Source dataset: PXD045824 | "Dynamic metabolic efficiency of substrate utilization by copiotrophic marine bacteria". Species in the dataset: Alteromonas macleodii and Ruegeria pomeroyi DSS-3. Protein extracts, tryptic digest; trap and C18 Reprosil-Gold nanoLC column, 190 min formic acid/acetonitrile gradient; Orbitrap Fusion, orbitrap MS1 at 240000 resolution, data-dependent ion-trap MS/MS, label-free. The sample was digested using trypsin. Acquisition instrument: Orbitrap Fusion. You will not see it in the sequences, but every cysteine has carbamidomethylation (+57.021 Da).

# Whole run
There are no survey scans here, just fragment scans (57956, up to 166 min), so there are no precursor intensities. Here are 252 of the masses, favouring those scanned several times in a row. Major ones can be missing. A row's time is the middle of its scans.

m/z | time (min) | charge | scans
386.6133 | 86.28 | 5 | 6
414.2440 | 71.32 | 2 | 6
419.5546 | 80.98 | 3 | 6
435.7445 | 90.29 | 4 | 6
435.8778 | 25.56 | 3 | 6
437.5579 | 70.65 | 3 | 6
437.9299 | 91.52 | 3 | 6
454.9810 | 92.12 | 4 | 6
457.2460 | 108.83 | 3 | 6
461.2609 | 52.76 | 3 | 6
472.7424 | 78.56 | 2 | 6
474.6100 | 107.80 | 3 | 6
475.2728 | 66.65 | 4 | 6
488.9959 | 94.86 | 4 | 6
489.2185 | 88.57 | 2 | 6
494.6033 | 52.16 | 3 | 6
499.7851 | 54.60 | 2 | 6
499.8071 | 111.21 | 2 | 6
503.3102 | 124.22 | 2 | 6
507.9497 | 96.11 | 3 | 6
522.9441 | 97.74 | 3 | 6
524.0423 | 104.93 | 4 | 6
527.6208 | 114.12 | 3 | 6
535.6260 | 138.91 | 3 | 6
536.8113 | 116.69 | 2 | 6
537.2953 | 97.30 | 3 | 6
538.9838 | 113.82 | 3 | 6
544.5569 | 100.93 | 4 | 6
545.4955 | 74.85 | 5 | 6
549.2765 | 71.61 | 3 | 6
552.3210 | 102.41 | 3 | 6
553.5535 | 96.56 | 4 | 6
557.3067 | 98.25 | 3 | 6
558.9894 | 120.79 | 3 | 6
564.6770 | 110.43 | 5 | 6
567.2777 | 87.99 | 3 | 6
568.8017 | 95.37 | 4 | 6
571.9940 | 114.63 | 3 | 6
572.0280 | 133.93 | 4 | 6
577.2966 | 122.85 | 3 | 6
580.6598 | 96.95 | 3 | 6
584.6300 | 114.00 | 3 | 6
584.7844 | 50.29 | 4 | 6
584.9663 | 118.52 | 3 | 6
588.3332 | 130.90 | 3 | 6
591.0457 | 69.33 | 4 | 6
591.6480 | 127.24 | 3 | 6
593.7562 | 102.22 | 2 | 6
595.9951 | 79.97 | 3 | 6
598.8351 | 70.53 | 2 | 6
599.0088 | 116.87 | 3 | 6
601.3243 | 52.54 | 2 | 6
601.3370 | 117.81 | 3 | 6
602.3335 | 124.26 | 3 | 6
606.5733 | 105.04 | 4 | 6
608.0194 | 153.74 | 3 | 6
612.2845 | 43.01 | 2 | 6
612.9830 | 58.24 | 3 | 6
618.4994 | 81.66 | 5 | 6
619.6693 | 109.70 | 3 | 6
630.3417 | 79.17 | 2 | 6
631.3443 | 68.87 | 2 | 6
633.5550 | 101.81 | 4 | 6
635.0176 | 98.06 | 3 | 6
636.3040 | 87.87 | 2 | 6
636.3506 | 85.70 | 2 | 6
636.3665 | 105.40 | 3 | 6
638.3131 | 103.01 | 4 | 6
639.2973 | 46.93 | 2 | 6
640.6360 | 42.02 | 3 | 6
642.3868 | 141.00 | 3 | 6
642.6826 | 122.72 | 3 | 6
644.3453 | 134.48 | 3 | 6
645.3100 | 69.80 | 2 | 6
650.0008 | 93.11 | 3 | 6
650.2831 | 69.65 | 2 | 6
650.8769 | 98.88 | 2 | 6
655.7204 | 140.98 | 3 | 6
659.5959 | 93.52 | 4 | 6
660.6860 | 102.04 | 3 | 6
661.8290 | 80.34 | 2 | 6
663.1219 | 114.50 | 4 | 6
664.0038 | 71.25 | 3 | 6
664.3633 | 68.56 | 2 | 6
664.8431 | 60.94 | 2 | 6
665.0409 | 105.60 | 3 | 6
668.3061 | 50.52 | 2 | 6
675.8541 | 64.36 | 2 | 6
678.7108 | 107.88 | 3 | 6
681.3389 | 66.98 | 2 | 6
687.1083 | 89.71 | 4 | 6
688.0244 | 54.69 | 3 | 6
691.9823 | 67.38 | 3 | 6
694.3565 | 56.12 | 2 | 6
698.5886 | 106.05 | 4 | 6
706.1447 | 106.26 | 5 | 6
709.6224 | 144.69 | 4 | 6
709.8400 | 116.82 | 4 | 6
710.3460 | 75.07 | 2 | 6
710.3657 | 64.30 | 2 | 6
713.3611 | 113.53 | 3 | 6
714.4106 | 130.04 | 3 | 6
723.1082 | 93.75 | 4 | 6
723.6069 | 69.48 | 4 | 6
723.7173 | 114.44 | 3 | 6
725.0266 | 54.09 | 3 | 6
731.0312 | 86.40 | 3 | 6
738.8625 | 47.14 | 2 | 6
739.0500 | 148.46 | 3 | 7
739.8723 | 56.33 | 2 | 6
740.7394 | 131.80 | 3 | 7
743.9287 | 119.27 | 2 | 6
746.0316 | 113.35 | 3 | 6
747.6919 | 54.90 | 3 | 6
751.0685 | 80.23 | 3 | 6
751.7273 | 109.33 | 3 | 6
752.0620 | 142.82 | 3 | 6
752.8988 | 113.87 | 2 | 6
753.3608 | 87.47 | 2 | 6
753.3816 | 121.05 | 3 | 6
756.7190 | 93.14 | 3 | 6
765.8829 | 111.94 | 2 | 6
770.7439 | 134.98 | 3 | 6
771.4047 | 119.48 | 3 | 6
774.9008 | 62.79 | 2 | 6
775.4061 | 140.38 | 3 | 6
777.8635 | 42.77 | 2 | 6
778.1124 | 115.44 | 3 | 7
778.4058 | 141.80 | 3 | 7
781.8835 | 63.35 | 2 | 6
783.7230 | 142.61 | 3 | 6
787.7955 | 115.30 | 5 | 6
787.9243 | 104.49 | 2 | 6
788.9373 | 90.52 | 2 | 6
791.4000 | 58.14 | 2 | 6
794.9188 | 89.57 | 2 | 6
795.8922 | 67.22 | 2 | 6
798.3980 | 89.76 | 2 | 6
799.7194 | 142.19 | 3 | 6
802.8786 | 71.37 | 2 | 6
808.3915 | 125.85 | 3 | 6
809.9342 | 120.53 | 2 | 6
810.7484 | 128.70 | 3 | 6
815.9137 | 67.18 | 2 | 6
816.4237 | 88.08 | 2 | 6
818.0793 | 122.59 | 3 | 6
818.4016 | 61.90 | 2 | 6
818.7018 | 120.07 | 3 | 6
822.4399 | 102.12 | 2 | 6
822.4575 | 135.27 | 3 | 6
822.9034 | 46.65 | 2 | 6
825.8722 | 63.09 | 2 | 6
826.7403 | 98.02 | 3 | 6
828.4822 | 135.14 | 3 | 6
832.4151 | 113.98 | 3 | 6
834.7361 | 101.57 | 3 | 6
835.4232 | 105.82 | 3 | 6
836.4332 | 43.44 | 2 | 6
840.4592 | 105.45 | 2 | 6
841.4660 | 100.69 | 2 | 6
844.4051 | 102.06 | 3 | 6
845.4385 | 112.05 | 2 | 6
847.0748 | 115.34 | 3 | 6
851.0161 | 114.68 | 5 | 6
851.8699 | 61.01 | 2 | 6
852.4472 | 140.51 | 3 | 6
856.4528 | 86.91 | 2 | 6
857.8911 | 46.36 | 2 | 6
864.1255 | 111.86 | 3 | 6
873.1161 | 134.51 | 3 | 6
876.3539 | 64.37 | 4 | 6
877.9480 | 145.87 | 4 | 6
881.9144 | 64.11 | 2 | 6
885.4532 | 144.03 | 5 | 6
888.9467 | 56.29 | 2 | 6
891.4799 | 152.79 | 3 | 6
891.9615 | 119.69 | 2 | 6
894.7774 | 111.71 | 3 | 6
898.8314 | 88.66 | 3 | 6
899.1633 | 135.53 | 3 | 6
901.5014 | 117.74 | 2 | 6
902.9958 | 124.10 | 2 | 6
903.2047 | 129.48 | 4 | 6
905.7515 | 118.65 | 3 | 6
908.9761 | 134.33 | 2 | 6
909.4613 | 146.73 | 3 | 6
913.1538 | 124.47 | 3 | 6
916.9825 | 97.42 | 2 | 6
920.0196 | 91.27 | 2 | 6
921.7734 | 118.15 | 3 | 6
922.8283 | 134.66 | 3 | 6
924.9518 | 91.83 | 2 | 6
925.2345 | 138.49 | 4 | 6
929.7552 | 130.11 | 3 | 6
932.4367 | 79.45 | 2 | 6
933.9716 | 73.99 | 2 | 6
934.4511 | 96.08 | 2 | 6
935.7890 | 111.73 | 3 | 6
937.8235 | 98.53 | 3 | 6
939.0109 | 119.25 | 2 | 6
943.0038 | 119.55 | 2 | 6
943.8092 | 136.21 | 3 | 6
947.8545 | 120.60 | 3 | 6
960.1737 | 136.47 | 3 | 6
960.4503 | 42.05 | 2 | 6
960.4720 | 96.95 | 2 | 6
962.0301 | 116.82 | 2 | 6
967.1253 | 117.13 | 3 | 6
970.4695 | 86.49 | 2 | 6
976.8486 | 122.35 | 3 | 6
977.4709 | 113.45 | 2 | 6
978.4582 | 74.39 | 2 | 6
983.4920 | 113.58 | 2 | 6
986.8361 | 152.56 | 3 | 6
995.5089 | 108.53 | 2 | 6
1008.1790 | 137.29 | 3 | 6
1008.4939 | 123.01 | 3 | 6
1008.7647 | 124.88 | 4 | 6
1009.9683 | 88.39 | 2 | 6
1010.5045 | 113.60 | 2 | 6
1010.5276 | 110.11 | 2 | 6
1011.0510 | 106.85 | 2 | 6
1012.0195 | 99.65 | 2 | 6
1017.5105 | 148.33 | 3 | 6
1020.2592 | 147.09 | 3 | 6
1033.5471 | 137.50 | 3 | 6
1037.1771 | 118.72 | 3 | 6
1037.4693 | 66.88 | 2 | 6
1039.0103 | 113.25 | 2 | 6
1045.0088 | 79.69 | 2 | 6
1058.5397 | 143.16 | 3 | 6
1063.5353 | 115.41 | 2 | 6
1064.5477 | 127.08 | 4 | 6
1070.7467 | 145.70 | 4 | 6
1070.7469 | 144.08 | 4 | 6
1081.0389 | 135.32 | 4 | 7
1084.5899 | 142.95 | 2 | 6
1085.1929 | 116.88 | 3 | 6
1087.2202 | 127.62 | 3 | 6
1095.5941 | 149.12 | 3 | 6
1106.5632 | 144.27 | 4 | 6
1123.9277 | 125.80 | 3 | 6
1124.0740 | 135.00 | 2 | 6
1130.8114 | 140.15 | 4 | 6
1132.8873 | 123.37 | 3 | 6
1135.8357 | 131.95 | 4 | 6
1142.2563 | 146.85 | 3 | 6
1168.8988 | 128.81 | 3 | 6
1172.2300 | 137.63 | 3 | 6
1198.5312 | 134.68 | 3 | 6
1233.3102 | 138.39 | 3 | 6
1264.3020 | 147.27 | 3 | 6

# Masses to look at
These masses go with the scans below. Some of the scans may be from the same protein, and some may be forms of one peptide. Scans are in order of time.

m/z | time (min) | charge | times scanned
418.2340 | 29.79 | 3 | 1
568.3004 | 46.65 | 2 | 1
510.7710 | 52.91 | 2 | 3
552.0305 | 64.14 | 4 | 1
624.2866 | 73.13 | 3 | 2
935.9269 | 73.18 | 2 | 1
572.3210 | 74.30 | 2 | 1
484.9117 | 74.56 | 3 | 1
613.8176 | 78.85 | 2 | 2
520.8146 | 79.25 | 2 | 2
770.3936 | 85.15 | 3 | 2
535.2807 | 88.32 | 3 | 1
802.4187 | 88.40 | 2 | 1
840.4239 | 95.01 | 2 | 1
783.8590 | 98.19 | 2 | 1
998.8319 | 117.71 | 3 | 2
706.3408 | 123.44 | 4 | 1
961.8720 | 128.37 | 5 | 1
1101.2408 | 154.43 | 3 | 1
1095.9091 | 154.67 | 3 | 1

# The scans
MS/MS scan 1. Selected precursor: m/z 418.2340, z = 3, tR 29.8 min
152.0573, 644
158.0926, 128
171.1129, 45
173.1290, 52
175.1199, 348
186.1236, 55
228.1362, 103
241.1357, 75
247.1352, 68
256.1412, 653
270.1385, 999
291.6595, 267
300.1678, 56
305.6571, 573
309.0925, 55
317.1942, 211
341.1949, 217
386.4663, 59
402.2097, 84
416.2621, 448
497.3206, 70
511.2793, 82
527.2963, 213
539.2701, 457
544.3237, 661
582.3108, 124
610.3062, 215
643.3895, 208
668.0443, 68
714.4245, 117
Best hit: SRASHAVQVAAR - 0.99
Identified fragments: y1+ at 175.12 | y3+ at 317.19 | y4+ at 416.26 | y5+ at 544.32 | y6+ at 643.39 | y7+ at 714.42 | b3++ at 158.09 | b4+ at 402.21 | b5+ at 539.27 | b5++ at 270.14 | b6+ at 610.31 | b6++ at 305.66 | y3-NH3+ at 300.17 | y5-NH3+ at 527.30 | a6+ at 582.31 | AV internal at 171.11 | VQ internal at 228.14

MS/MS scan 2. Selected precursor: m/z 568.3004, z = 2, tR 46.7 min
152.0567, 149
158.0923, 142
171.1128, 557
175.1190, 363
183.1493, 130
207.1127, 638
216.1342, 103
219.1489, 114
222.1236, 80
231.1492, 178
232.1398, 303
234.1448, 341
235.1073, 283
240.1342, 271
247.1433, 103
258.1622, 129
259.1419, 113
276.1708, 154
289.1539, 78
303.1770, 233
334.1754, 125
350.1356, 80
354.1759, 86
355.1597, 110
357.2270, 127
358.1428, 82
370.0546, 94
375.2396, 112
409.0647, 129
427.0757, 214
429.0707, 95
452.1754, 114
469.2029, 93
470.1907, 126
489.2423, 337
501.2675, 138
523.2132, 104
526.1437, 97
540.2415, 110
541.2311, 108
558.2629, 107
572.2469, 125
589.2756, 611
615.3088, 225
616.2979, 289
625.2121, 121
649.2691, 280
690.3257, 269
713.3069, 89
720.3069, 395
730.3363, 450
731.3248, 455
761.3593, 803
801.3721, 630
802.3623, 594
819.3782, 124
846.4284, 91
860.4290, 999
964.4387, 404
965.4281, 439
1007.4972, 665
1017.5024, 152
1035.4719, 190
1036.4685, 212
Best hit: KFVATPMEGR - 0.99
Identified fragments: y1+ at 175.12 | y2+ at 232.14 | y5+ at 589.28 | y6+ at 690.33 | y7+ at 761.36 | y8+ at 860.43 | y9+ at 1007.50 | b2+ at 276.17 | b3+ at 375.24 | y1-NH3+ at 158.09 | y5-NH3+ at 572.25 | b2-H2O+ at 258.16 | b2-NH3+ at 259.14 | b3-H2O+ at 357.23 | PME internal at 358.14

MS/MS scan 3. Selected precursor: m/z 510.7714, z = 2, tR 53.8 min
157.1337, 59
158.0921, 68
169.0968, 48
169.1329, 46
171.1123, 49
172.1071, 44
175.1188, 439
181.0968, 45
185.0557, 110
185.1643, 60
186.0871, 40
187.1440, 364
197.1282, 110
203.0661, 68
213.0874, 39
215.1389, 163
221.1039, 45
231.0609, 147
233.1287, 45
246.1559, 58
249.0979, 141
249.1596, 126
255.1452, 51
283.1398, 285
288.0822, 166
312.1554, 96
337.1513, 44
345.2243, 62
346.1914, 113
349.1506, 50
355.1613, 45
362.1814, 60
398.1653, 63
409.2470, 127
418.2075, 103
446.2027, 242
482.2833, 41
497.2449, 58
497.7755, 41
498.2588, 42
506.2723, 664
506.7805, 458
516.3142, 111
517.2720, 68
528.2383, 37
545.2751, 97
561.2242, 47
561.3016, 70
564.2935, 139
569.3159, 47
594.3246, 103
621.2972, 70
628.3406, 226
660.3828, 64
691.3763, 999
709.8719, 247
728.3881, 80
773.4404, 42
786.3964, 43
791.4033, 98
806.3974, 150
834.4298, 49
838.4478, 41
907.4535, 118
Best hit: ITDPGQYVK - 0.99
Identified fragments: y3+ at 409.25 | y5+ at 594.32 | y6+ at 691.38 | y6++ at 346.19 | y7+ at 806.40 | y8+ at 907.45 | b2+ at 215.14 | b2-H2O+ at 197.13 | b3-H2O+ at 312.16 | a2+ at 187.14 | PGQ internal at 283.14 | GQY internal at 349.15 | DPGQ internal at 398.17 | PGQY internal at 446.20 | PGQYV internal at 545.28

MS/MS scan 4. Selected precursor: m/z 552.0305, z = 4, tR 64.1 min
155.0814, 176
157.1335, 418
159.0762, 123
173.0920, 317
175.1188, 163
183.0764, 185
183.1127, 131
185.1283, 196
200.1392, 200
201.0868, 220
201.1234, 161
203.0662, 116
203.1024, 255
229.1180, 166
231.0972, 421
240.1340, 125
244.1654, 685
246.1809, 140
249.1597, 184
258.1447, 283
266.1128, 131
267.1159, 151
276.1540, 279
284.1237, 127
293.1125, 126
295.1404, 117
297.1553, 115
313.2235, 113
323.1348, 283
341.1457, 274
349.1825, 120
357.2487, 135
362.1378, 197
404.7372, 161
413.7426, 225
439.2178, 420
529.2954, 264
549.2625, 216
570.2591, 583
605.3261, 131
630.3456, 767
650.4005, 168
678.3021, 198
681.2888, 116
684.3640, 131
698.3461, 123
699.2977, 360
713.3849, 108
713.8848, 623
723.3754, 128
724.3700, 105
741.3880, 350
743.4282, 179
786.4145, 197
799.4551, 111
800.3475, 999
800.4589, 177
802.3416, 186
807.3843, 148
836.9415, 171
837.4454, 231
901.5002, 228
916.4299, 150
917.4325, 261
Best hit: not identified
Several fragments fit a peptide of similar m/z: AKLAQGDGITEMYEK, charge 3, m/z 551.94; its peaks: b2+ at 200.14 | y2+ at 276.15 | b3+ at 313.22 | y3+ at 439.22 | y4+ at 570.26 | b7+ at 684.36 | y5+ at 699.30 | b8+ at 741.39 | y6+ at 800.35

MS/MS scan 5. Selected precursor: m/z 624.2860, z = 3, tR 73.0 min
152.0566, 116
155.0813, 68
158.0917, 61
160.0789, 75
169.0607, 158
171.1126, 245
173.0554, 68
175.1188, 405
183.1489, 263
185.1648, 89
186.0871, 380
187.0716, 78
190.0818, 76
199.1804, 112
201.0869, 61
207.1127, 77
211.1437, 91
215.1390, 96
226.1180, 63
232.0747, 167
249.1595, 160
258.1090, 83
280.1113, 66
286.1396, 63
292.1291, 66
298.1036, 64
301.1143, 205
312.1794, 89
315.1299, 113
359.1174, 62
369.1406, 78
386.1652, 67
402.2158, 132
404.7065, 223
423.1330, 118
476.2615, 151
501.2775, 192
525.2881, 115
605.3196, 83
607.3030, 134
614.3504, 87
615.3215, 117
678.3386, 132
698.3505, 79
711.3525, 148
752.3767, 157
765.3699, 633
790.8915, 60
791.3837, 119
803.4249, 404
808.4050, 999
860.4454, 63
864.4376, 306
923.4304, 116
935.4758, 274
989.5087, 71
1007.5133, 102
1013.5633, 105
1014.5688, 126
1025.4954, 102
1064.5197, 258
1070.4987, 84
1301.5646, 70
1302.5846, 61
Best hit: GLDGQVACFDPGENVHR - 0.99
Identified fragments: y1+ at 175.12 | y2+ at 312.18 | y4+ at 525.29 | y6+ at 711.35 | y7+ at 808.41 | y7++ at 404.71 | y8+ at 923.43 | y9+ at 1070.50 | y11+ at 1301.56 | b2+ at 171.11 | b3+ at 286.14 | y1-NH3+ at 158.09 | y7-NH3+ at 791.38 | DGQ internal at 301.11 | CFD internal at 423.13

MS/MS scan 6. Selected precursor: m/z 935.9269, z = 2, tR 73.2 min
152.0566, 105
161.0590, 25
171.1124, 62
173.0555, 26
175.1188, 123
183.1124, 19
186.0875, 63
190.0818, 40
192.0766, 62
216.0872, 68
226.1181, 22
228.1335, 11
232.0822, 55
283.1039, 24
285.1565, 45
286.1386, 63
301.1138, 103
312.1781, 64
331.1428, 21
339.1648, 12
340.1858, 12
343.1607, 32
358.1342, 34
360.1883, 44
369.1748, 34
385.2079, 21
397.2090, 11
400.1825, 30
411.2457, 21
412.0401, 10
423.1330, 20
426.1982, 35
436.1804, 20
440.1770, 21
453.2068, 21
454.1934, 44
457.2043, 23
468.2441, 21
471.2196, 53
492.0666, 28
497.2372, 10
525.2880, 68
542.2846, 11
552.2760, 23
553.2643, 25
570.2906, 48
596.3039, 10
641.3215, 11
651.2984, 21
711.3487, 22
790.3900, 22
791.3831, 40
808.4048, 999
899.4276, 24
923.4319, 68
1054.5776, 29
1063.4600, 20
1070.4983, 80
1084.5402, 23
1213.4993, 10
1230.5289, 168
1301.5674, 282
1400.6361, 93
The same neutral mass as scan 5, at another charge and at about the same time. Shared peaks include scan 5's y1+, y2+, y4+, y6+, y7+, y8+, y9+ and y11+.
Best hit: GLDGQVACFDPGENVHR - 0.99
Identified fragments: y1+ at 175.12 | y2+ at 312.18 | y3+ at 411.25 | y4+ at 525.29 | y6+ at 711.35 | y7+ at 808.40 | y8+ at 923.43 | y9+ at 1070.50 | y10+ at 1230.53 | y11+ at 1301.57 | y12+ at 1400.64 | b2+ at 171.11 | b3+ at 286.14 | b4+ at 343.16 | b5+ at 471.22 | b6+ at 570.29 | b7+ at 641.32 | y7-H2O+ at 790.39 | y7-NH3+ at 791.38 | y10-NH3+ at 1213.50 | b5-H2O+ at 453.21 | b5-NH3+ at 454.19 | b6-H2O+ at 552.28 | b6-NH3+ at 553.26 | DG internal at 173.06 | GQ internal at 186.09 | QV internal at 228.13 | GQV internal at 285.16 | DGQ internal at 301.11 | VAC internal at 331.14 | DGQV internal at 400.18 | CFD internal at 423.13 | PGENV internal at 497.24

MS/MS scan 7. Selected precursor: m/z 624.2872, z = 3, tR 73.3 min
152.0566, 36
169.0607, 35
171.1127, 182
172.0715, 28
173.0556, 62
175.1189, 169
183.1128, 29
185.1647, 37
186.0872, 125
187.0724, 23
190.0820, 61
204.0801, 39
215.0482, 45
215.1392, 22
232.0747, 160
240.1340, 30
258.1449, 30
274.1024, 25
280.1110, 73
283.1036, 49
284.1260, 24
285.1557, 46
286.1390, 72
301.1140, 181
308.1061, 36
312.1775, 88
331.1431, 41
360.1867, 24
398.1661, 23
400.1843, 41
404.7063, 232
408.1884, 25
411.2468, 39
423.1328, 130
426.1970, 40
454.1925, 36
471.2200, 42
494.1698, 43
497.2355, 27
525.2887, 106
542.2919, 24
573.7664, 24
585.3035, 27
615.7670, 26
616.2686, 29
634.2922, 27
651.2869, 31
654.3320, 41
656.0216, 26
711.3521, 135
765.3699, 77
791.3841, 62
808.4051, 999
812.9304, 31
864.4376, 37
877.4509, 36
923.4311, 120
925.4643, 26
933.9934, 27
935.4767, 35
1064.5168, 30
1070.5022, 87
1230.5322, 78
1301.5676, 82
The same neutral mass as scan 6, in a different charge state and at about the same time. Recurring here: scan 6's y3+, y4+, y6+, y7+, y8+, y9+, y10+ and y11+.
Best hit: GLDGQVACFDPGENVHR - 0.99
Identified fragments: y1+ at 175.12 | y2+ at 312.18 | y3+ at 411.25 | y4+ at 525.29 | y5+ at 654.33 | y6+ at 711.35 | y7+ at 808.41 | y7++ at 404.71 | y8+ at 923.43 | y9+ at 1070.50 | y10+ at 1230.53 | y10++ at 615.77 | y11+ at 1301.57 | y11++ at 651.29 | b2+ at 171.11 | b3+ at 286.14 | b5+ at 471.22 | y7-NH3+ at 791.38 | b5-NH3+ at 454.19 | a3+ at 258.14 | GE-H2O internal at 169.06 | DG internal at 173.06 | GQ internal at 186.09 | GE internal at 187.07 | AC-CO internal at 204.08 | AC internal at 232.07 | CF-CO internal at 280.11 | PGE internal at 284.13 | GQV internal at 285.16 | DGQ internal at 301.11 | CF internal at 308.11 | VAC internal at 331.14 | PGEN internal at 398.17 | DGQV internal at 400.18 | CFD internal at 423.13 | ACFD internal at 494.17 | PGENV internal at 497.24 | PGENVH internal at 634.29 | y10++ iso1 at 616.27

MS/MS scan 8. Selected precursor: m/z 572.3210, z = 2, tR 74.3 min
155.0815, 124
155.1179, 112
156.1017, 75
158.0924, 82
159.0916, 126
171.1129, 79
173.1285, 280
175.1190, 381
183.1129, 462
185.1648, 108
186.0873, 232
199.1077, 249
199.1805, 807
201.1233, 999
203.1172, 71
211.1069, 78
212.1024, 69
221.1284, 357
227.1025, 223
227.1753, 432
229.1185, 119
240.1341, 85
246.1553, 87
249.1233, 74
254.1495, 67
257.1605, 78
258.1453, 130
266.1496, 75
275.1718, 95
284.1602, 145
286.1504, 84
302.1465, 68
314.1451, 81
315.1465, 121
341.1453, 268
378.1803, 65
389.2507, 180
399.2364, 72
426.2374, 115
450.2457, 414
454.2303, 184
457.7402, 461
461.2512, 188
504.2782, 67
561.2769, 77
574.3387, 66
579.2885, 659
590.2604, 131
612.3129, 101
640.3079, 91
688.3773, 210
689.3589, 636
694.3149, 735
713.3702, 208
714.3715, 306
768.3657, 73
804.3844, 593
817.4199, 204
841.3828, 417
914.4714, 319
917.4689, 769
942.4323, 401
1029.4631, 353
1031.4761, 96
Best hit: ILLDGQDITR - 0.99
Identified fragments: y1+ at 175.12 | y3+ at 389.25 | y4+ at 504.28 | y6+ at 689.36 | y7+ at 804.38 | y8+ at 917.47 | b2+ at 227.18 | y1-NH3+ at 158.09 | a2+ at 199.18
Looks chimeric with: LSTFDEGFAR, charge 2, m/z 571.78; its peaks: b2+ at 201.12 | y2+ at 246.16 | y4+ at 450.25 | y5+ at 579.29 | y6+ at 694.31 | y7+ at 841.38 | y8+ at 942.43 | y9+ at 1029.46

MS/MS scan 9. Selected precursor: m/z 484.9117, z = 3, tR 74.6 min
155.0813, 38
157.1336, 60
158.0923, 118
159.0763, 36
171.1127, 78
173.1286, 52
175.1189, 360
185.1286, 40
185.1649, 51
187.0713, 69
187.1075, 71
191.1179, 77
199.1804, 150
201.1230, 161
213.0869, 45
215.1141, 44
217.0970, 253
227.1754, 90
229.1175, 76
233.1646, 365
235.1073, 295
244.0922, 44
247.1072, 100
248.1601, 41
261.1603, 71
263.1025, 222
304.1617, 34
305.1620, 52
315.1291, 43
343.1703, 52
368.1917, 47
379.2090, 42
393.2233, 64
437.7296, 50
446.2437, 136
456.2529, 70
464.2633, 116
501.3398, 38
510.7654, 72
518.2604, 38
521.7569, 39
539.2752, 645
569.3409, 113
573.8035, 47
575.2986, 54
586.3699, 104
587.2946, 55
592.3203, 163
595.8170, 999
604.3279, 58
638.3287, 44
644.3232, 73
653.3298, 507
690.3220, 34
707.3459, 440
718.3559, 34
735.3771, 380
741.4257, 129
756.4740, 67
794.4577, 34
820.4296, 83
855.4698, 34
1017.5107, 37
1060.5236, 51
Best hit: FDLGERPGTTFGR - 0.99
Identified fragments: y1+ at 175.12 | y3+ at 379.21 | y6+ at 638.33 | y7+ at 735.38 | y7++ at 368.19 | y8++ at 446.24 | y9++ at 510.77 | y10++ at 539.28 | y11++ at 595.82 | y12++ at 653.33 | b2+ at 263.10 | b6+ at 718.36 | y1-NH3+ at 158.09 | y2-NH3+ at 215.11 | y8-NH3++ at 437.73 | y10-NH3+ at 1060.52 | y12-H2O++ at 644.32 | a2+ at 235.11 | PG internal at 155.08 | GT internal at 159.08 | LG internal at 171.11 | GE internal at 187.07 | DL-CO internal at 201.12 | DL internal at 229.12 | GER internal at 343.17 | LGER internal at 456.25
Looks chimeric with: FLDQAAFR, charge 2, m/z 484.25; its peaks: b2+ at 261.16 | y3+ at 393.22 | y4+ at 464.26 | y5+ at 592.32 | y6+ at 707.35 | y7+ at 820.43

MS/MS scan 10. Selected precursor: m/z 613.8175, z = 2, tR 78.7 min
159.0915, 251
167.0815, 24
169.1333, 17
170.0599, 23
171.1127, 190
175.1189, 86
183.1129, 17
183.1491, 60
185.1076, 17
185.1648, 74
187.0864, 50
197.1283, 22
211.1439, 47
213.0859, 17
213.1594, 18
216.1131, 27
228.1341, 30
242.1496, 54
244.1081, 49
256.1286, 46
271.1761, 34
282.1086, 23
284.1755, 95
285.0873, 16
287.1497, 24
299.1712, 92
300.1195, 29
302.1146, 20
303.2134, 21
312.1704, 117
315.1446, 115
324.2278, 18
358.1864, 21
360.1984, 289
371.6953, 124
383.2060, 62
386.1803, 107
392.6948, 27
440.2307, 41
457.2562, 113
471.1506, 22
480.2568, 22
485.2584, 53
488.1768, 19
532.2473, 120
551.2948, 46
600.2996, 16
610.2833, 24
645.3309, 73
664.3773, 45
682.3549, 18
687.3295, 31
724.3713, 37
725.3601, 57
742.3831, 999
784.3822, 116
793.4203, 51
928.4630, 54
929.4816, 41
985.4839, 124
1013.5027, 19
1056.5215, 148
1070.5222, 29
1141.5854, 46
Best hit: AVAGWPLGDGQR - 0.99
Identified fragments: y1+ at 175.12 | y3+ at 360.20 | y5+ at 532.25 | y6+ at 645.33 | y7+ at 742.38 | y7++ at 371.70 | y8+ at 928.46 | y9+ at 985.48 | y10+ at 1056.52 | b2+ at 171.11 | b3+ at 242.15 | b4+ at 299.17 | y7-H2O+ at 724.37 | y7-NH3+ at 725.36 | a4+ at 271.18 | PL-CO internal at 183.15 | PL internal at 211.14 | GW-CO internal at 216.11 | VAG internal at 228.13 | GW internal at 244.11 | AGW internal at 315.14 | imm W at 159.09
Looks chimeric with: GTGGYELAASFR, charge 2, m/z 614.80; its peaks: y4+ at 480.26 | y5+ at 551.29 | y6+ at 664.38 | y7+ at 793.42 | y9+ at 1013.50 | y10+ at 1070.52

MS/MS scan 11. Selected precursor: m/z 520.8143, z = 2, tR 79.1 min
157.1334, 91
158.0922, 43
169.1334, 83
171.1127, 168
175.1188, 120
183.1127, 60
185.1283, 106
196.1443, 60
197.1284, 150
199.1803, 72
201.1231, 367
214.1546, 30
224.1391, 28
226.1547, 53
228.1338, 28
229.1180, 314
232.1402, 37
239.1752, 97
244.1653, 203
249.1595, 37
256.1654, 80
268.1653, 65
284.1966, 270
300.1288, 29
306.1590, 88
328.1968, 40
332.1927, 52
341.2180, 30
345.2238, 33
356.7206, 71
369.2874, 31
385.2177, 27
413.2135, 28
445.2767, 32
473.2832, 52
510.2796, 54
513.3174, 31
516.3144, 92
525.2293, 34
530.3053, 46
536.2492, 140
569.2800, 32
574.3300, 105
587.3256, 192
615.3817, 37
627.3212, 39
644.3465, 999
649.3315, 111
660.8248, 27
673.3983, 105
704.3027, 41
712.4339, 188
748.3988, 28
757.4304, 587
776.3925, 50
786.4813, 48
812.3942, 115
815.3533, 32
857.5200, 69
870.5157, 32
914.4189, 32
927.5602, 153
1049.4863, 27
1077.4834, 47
Best hit: IGILGGGQLGR - 0.99
Identified fragments: y1+ at 175.12 | y2+ at 232.14 | y3+ at 345.22 | y4+ at 473.28 | y5+ at 530.31 | y6+ at 587.33 | y7+ at 644.35 | y8+ at 757.43 | y9+ at 870.52 | b2+ at 171.11 | b3+ at 284.20 | y1-NH3+ at 158.09 | y3-NH3+ at 328.20 | y7-NH3+ at 627.32 | LGG internal at 228.13 | GGGQ internal at 300.13 | GILG internal at 341.22

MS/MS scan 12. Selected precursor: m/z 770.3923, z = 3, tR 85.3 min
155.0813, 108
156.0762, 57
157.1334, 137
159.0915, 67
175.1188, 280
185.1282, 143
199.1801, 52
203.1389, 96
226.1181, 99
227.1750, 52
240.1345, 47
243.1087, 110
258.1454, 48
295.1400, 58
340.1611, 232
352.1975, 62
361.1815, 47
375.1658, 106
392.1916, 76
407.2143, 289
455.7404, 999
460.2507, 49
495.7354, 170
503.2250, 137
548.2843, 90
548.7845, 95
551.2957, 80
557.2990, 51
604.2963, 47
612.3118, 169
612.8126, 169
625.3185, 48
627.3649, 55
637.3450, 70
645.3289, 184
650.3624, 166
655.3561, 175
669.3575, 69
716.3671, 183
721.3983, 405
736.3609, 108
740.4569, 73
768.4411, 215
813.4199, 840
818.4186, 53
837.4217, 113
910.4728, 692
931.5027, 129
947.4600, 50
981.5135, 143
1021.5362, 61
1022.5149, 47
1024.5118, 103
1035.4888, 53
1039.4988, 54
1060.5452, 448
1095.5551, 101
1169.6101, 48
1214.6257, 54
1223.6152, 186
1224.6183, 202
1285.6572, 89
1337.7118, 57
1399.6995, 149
Best hit: LGFVTHIYEPGANPPAGQVADR - 0.99
Identified fragments: y1+ at 175.12 | y3+ at 361.18 | y4+ at 460.25 | y6+ at 645.33 | y7+ at 716.37 | y8+ at 813.42 | y8++ at 407.21 | y9+ at 910.47 | y9++ at 455.74 | y10+ at 1024.51 | y11+ at 1095.56 | y11++ at 548.28 | y13++ at 625.32 | b6+ at 655.36 | b7+ at 768.44 | b8+ at 931.50 | b9+ at 1060.55 | b11+ at 1214.63 | b12+ at 1285.66 | b13+ at 1399.70 | b6-H2O+ at 637.35 | a6+ at 627.36 | PG internal at 155.08 | PGA internal at 226.12 | GAN internal at 243.11 | PGAN internal at 340.16 | THI internal at 352.20 | y11++ iso1 at 548.78

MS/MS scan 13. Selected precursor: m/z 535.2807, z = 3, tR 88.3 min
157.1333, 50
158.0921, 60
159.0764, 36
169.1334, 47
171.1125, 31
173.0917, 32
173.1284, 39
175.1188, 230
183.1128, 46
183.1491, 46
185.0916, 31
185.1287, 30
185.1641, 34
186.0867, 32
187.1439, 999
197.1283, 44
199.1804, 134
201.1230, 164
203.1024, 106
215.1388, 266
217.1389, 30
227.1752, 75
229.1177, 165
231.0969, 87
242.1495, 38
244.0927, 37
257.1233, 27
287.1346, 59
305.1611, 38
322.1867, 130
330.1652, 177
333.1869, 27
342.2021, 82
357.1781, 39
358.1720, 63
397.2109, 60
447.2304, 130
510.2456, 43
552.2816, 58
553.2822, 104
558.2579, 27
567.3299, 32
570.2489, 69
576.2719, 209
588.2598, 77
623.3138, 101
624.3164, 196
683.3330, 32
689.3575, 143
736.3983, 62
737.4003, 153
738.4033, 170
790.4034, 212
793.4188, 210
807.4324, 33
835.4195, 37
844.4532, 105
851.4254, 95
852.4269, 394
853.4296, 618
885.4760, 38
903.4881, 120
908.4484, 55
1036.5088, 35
Best hit: TETGQAILTLENSAR - 0.99
Identified fragments: y1+ at 175.12 | y3+ at 333.19 | y4+ at 447.23 | y5+ at 576.27 | y6+ at 689.36 | y7+ at 790.40 | y8+ at 903.49 | b2+ at 231.10 | b6+ at 588.26 | y1-NH3+ at 158.09 | y5-H2O+ at 558.26 | y8-H2O+ at 885.48 | b6-H2O+ at 570.25 | b7-H2O+ at 683.33 | a2+ at 203.10 | GQA internal at 257.12 | TGQ internal at 287.13 | LEN internal at 357.18 | TGQA internal at 358.17
Looks chimeric with: LDLLLQDPETYKR, charge 3, m/z 535.30; its peaks: b2+ at 229.12 | b3+ at 342.20 | y6+ at 793.42 | y7+ at 908.45 | y8+ at 1036.51

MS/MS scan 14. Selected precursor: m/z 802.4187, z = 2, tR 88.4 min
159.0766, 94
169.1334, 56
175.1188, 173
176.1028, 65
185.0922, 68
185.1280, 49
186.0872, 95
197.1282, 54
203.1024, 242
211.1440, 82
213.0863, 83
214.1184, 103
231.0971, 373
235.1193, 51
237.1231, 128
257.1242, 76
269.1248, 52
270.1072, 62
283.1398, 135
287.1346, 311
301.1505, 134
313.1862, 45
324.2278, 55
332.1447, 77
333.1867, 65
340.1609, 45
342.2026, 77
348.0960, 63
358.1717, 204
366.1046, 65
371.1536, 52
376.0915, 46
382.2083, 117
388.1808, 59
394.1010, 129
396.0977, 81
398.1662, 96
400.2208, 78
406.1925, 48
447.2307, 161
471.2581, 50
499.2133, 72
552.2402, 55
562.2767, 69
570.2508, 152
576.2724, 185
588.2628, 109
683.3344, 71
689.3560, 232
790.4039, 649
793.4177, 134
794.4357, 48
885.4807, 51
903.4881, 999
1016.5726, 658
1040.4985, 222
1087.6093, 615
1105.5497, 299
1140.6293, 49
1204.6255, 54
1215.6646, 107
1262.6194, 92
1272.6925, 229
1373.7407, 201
Same neutral mass as scan 13, at another charge and at about the same time. Shared peaks include scan 13's b6+, y1+, y3+, y4+, y5+, y6+, y7+ and y8+.
Best hit: TETGQAILTLENSAR - 0.99
Identified fragments: y1+ at 175.12 | y3+ at 333.19 | y4+ at 447.23 | y5+ at 576.27 | y6+ at 689.36 | y7+ at 790.40 | y8+ at 903.49 | y9+ at 1016.57 | y10+ at 1087.61 | y11+ at 1215.66 | y12+ at 1272.69 | y13+ at 1373.74 | b2+ at 231.10 | b3+ at 332.14 | b6+ at 588.26 | y8-H2O+ at 885.48 | b2-H2O+ at 213.09 | b4-H2O+ at 371.15 | b5-H2O+ at 499.21 | b6-H2O+ at 570.25 | b7-H2O+ at 683.33 | a2+ at 203.10 | precursor-H2O++ at 793.42 | TG internal at 159.08 | AI internal at 185.13 | GQ internal at 186.09 | GQA internal at 257.12 | TGQ-H2O internal at 269.12 | TGQ internal at 287.13 | QAI internal at 313.19 | TGQA internal at 358.17

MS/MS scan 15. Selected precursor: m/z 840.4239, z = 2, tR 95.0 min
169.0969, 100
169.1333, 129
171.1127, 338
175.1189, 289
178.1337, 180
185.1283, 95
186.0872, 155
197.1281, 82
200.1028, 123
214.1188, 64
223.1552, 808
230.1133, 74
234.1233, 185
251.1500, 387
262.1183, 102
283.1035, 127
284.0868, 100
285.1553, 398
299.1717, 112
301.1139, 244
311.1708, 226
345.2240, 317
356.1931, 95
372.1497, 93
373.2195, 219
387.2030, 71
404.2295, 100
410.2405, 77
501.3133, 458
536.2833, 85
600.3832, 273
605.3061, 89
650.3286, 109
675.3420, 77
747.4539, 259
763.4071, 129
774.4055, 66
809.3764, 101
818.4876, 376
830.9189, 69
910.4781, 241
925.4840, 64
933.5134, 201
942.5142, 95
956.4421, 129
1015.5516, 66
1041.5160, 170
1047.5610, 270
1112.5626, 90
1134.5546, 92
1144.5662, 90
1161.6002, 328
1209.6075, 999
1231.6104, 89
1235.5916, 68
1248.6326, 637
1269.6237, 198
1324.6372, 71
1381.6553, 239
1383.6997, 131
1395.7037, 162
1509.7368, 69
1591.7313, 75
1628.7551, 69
Best hit: VANFSNNDAFVGVGLR - 0.90
Identified fragments: y1+ at 175.12 | y3+ at 345.22 | y5+ at 501.31 | y6+ at 600.38 | y7+ at 747.45 | y8+ at 818.49 | y9+ at 933.51 | y10+ at 1047.56 | y11+ at 1161.60 | y12+ at 1248.63 | y13+ at 1395.70 | y14+ at 1509.74 | b2+ at 171.11 | b3+ at 285.16 | y11-NH3+ at 1144.57 | y12-NH3+ at 1231.61 | GVG internal at 214.12 | NDA internal at 301.11
Looks chimeric with: HIPVNVTEDMIGQKFGEYSPTR, charge 3, m/z 840.08; its peaks: b2+ at 251.15 | y3+ at 373.22 | y7+ at 809.38 | y8+ at 956.44 | y11+ at 1269.62

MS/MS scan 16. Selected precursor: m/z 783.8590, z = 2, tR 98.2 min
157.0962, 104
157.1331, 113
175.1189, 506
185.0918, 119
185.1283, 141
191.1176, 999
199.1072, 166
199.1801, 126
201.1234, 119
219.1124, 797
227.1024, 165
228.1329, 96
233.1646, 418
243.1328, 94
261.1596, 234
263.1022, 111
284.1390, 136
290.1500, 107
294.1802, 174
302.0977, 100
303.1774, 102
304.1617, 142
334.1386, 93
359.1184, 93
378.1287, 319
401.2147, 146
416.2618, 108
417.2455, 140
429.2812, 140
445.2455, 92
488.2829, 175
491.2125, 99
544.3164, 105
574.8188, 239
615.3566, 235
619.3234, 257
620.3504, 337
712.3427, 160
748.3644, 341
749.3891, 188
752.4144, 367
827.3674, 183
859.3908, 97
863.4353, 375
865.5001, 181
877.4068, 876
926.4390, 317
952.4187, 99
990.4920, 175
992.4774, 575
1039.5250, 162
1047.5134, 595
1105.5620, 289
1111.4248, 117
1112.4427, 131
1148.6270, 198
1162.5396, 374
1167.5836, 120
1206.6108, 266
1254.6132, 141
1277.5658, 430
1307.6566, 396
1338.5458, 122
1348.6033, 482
Best hit: AFADDGIEEMALER - 0.99
Identified fragments: y1+ at 175.12 | y2+ at 304.16 | y3+ at 417.25 | y4+ at 488.28 | y5+ at 619.32 | y6+ at 748.36 | y7+ at 877.41 | y8+ at 990.49 | y9+ at 1047.51 | y10+ at 1162.54 | y11+ at 1277.57 | y12+ at 1348.60 | b2+ at 219.11 | b3+ at 290.15 | y7-H2O+ at 859.39 | a2+ at 191.12 | AL-CO internal at 157.13 | AL internal at 185.13 | IE internal at 243.13 | ADD internal at 302.10 | FAD internal at 334.14 | ADDG internal at 359.12
Looks chimeric with: LFTTLENEGFIQR, charge 2, m/z 784.41; its peaks: b2+ at 261.16 | y2+ at 303.18 | y3+ at 416.26 | y5+ at 620.35 | y6+ at 749.39 | y7+ at 863.44 | y8+ at 992.48 | y9+ at 1105.56 | y10+ at 1206.61 | y11+ at 1307.66

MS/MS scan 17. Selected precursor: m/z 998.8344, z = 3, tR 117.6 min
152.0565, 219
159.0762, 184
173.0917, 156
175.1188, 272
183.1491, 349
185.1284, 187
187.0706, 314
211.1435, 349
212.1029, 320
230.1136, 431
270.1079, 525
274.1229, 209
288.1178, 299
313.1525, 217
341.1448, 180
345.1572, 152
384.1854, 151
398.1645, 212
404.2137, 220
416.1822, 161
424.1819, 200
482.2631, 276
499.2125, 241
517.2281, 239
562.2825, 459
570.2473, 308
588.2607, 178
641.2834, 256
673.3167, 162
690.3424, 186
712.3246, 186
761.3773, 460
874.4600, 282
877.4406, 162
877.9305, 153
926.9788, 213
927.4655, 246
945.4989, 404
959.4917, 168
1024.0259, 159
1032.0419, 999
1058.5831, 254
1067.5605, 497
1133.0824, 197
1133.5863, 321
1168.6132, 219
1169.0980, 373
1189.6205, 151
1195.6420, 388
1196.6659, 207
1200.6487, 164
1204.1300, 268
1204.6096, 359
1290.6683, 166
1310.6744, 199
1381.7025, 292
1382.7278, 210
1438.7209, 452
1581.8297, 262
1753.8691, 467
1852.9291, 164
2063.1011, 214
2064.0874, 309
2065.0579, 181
Best hit: DATQTAAAMAPIVGDSLADHLALAQGTGAEK - 0.99
Identified fragments: y4+ at 404.21 | y6+ at 562.28 | y7+ at 690.34 | y8+ at 761.38 | y9+ at 874.46 | y10+ at 945.50 | y11+ at 1058.58 | y12+ at 1195.64 | y13+ at 1310.67 | y14+ at 1381.70 | y16+ at 1581.83 | y18+ at 1753.87 | y18++ at 877.44 | y19+ at 1852.93 | y19++ at 926.98 | y21+ at 2063.10 | y21++ at 1032.04 | y22++ at 1067.56 | y23++ at 1133.08 | y24++ at 1168.61 | y25++ at 1204.13 | b2+ at 187.07 | b3+ at 288.12 | b4+ at 416.18 | b5+ at 517.23 | b6+ at 588.26 | y7-NH3+ at 673.32 | b3-H2O+ at 270.11 | b4-H2O+ at 398.16 | b5-H2O+ at 499.21 | b6-H2O+ at 570.25 | b7-H2O+ at 641.28 | b8-H2O+ at 712.32 | a2+ at 159.08 | AT internal at 173.09 | PI-CO internal at 183.15 | LA internal at 185.13 | PI internal at 211.14 | TQ-H2O internal at 212.10 | TQ internal at 230.11 | AAM internal at 274.12 | AAAM internal at 345.16 | PIVGD internal at 482.26 | y23++ iso1 at 1133.59 | y21+ iso1 at 2064.09

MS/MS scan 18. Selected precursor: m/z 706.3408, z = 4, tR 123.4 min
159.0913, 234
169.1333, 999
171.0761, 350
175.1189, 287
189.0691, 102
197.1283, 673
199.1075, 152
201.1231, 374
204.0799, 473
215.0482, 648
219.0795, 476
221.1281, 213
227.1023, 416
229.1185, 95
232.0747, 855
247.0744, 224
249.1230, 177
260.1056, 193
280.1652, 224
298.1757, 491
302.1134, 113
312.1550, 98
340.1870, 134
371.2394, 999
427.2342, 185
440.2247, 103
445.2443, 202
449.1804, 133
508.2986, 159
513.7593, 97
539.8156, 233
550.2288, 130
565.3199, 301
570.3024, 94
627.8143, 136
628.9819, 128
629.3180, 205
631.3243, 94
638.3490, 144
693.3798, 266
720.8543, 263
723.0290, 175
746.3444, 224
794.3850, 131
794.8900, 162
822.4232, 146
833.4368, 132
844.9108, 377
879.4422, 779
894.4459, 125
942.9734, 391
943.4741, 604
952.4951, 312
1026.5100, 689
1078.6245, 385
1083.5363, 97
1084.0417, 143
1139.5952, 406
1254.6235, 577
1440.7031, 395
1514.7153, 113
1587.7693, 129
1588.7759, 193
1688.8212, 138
Best hit: unknown

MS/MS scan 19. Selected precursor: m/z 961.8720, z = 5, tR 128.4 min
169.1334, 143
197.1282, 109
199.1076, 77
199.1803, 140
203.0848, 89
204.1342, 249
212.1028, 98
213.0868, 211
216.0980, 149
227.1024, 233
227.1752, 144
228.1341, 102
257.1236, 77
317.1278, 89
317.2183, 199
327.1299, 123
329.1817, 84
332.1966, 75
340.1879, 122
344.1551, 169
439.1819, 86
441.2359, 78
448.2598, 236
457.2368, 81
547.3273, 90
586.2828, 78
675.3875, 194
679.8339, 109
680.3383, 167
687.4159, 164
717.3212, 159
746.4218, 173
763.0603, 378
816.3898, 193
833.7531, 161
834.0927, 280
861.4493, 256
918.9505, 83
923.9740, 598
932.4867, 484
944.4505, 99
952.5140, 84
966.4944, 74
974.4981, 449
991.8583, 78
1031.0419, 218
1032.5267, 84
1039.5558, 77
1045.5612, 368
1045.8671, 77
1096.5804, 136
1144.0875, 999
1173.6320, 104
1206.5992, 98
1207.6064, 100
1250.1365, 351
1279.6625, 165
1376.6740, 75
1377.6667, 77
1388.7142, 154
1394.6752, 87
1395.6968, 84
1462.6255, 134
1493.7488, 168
Best hit: unassigned
Several fragments fit a peptide of similar m/z: ILEGFKPEYESTVSQQLADAGAVMLGK, charge 3, m/z 961.16; its peaks: y2+ at 204.13 | b2+ at 227.18 | y3+ at 317.22 | y4+ at 448.26 | y5+ at 547.33 | y7+ at 675.39 | y8+ at 746.42 | y9+ at 861.45 | y10+ at 932.49 | y12+ at 1173.63 | b10+ at 1206.60 | y14+ at 1388.71 | b12+ at 1394.68 | b13+ at 1493.75

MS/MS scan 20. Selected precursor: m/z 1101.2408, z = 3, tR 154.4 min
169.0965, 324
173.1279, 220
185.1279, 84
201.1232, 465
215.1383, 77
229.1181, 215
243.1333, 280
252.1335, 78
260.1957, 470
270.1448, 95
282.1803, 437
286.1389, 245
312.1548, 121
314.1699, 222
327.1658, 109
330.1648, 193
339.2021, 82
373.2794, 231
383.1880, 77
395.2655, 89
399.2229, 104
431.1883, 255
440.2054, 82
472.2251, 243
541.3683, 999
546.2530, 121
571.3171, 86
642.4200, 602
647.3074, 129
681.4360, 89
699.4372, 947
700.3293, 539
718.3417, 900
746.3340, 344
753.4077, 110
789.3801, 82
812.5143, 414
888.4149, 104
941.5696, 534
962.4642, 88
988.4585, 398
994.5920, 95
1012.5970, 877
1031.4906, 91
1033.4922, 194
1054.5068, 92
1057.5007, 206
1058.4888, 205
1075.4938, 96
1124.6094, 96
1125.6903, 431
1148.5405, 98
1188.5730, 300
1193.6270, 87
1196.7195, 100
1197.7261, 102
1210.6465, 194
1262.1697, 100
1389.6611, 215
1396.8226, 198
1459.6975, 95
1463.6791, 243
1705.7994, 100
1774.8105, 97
Best hit: DLGLM(+15.99)TAPFADVTDLESLEAAIAEIGTPAILK - 0.99
Identified fragments: y2+ at 260.20 | y3+ at 373.28 | y5+ at 541.37 | y6+ at 642.42 | y7+ at 699.44 | y8+ at 812.51 | y9+ at 941.57 | y10+ at 1012.60 | y11+ at 1125.69 | y12+ at 1196.72 | y14+ at 1396.82 | b2+ at 229.12 | b3+ at 286.14 | b4+ at 399.22 | b5+ at 546.25 | b6+ at 647.31 | b7+ at 718.34 | b9+ at 962.46 | b10+ at 1033.49 | b11+ at 1148.54 | b14+ at 1463.68 | b16+ at 1705.80 | y7-H2O+ at 681.44 | y10-H2O+ at 994.59 | b7-H2O+ at 700.33 | b17-H2O+ at 1774.81 | a2+ at 201.12 | AP internal at 169.10 | AI internal at 185.13 | LE-CO internal at 215.14 | LE internal at 243.13 | TAP-H2O internal at 252.13 | TAP internal at 270.14 | PAI internal at 282.18 | TDL-H2O internal at 312.15 | LEA internal at 314.17 | GTPA internal at 327.17 | TDL internal at 330.16 | PAIL internal at 395.27 | PFAD internal at 431.19 | y12+ iso1 at 1197.73

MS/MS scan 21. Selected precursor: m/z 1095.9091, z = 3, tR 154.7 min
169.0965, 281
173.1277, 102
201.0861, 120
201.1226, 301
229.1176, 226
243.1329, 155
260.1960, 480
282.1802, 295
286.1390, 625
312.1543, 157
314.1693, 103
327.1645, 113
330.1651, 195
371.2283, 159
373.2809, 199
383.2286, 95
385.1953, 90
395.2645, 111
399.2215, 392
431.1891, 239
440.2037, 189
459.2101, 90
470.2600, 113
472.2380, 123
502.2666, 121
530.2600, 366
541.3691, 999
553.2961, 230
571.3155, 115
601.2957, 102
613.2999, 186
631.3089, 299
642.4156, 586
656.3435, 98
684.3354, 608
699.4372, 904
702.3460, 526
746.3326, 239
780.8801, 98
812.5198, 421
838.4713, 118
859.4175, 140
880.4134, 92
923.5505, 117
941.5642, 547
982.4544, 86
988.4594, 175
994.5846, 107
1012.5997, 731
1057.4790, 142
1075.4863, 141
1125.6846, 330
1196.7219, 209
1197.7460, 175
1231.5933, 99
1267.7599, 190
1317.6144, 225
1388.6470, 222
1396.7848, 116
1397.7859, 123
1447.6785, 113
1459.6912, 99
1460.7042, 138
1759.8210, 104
Compared with scan 20, this peptide measures about 16.00 Da lighter. Recurring here: scan 20's y5+, y6+, y7+, y8+, y9+, y10+, y11+ and y12+. Shifted by that mass: scan 20's b5+ to 530.26, b6+ to 631.31, b7+ to 702.35, b14+ to 1447.68.
Best hit: DLGLMTAPFADVTDLESLEAAIAEIGTPAILK - 0.99
Identified fragments: y2+ at 260.20 | y3+ at 373.28 | y5+ at 541.37 | y6+ at 642.42 | y7+ at 699.44 | y8+ at 812.52 | y9+ at 941.56 | y10+ at 1012.60 | y11+ at 1125.68 | y12+ at 1196.72 | y13+ at 1267.76 | b2+ at 229.12 | b3+ at 286.14 | b4+ at 399.22 | b5+ at 530.26 | b6+ at 631.31 | b7+ at 702.35 | b12+ at 1231.59 | b14+ at 1447.68 | y9-H2O+ at 923.55 | y10-H2O+ at 994.58 | b6-H2O+ at 613.30 | b7-H2O+ at 684.34 | a2+ at 201.12 | a4+ at 371.23 | a5+ at 502.27 | AP internal at 169.10 | EA internal at 201.09 | LE internal at 243.13 | PAI internal at 282.18 | TDL-H2O internal at 312.15 | LEA internal at 314.17 | GTPA internal at 327.16 | TDL internal at 330.17 | TPAI internal at 383.23 | PAIL internal at 395.26 | PFAD internal at 431.19 | TDLE internal at 459.21

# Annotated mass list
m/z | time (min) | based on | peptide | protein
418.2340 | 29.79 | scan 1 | SRASHAVQVAAR | Rhodanese domain-containing protein (Q5LPE8)
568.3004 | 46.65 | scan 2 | KFVATPMEGR | Oxidoreductase, FAD-binding protein (Q5LM97)
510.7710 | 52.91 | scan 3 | ITDPGQYVK | Oxidoreductase, FAD-binding protein (Q5LM97)
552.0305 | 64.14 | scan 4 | unknown | -
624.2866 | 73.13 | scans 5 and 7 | GLDGQVACFDPGENVHR | purK
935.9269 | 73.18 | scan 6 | GLDGQVACFDPGENVHR | purK
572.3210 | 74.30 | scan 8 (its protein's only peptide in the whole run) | ILLDGQDITR | Branched-chain amino acid ABC transporter, ATP-binding protein (Q5LM57) (rests on one peptide)
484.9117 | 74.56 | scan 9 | FDLGERPGTTFGR | Porin domain-containing protein (Q5LQ85)
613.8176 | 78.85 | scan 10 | AVAGWPLGDGQR | purK
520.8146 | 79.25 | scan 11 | IGILGGGQLGR | purK
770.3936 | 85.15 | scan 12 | LGFVTHIYEPGANPPAGQVADR | purK
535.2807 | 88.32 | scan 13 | TETGQAILTLENSAR | DUF2059 domain-containing protein (Q5LRX9)
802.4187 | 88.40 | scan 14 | TETGQAILTLENSAR | DUF2059 domain-containing protein (Q5LRX9)
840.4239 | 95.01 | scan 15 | VANFSNNDAFVGVGLR | Porin domain-containing protein (Q5LQ85)
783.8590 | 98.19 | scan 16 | AFADDGIEEMALER | DUF2059 domain-containing protein (Q5LRX9)
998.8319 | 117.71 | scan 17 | DATQTAAAMAPIVGDSLADHLALAQGTGAEK | Oxidoreductase, FAD-binding protein (Q5LM97)
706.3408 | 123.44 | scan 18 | unknown | -
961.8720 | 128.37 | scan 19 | unknown | -
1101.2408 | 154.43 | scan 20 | DLGLM(+15.99)TAPFADVTDLESLEAAIAEIGTPAILK | purK
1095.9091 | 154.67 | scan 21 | DLGLMTAPFADVTDLESLEAAIAEIGTPAILK | purK

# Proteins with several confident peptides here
- Scans 2, 3 and 17: 3 peptides of Oxidoreductase, FAD-binding protein (SPO3666, Q5LM97). These scans cover residues 104-134, 199-207 and 298-307 of its 421 residues.
- Scans 5, 6, 7, 10, 11, 12, 20 and 21: 5 peptides of N5-carboxyaminoimidazole ribonucleotide synthase (purK, Q5LV10). These scans cover residues 11-21, 30-51, 116-147, 198-214 and 294-305 of its 357 residues.
- Scans 9 and 15: 2 peptides of Porin domain-containing protein (SPO2610, Q5LQ85). These scans cover residues 224-252 of its 262 residues.
- Scans 13, 14 and 16: 2 peptides of DUF2059 domain-containing protein (SPO1991, Q5LRX9). These scans cover residues 102-116 and 118-131 of its 268 residues.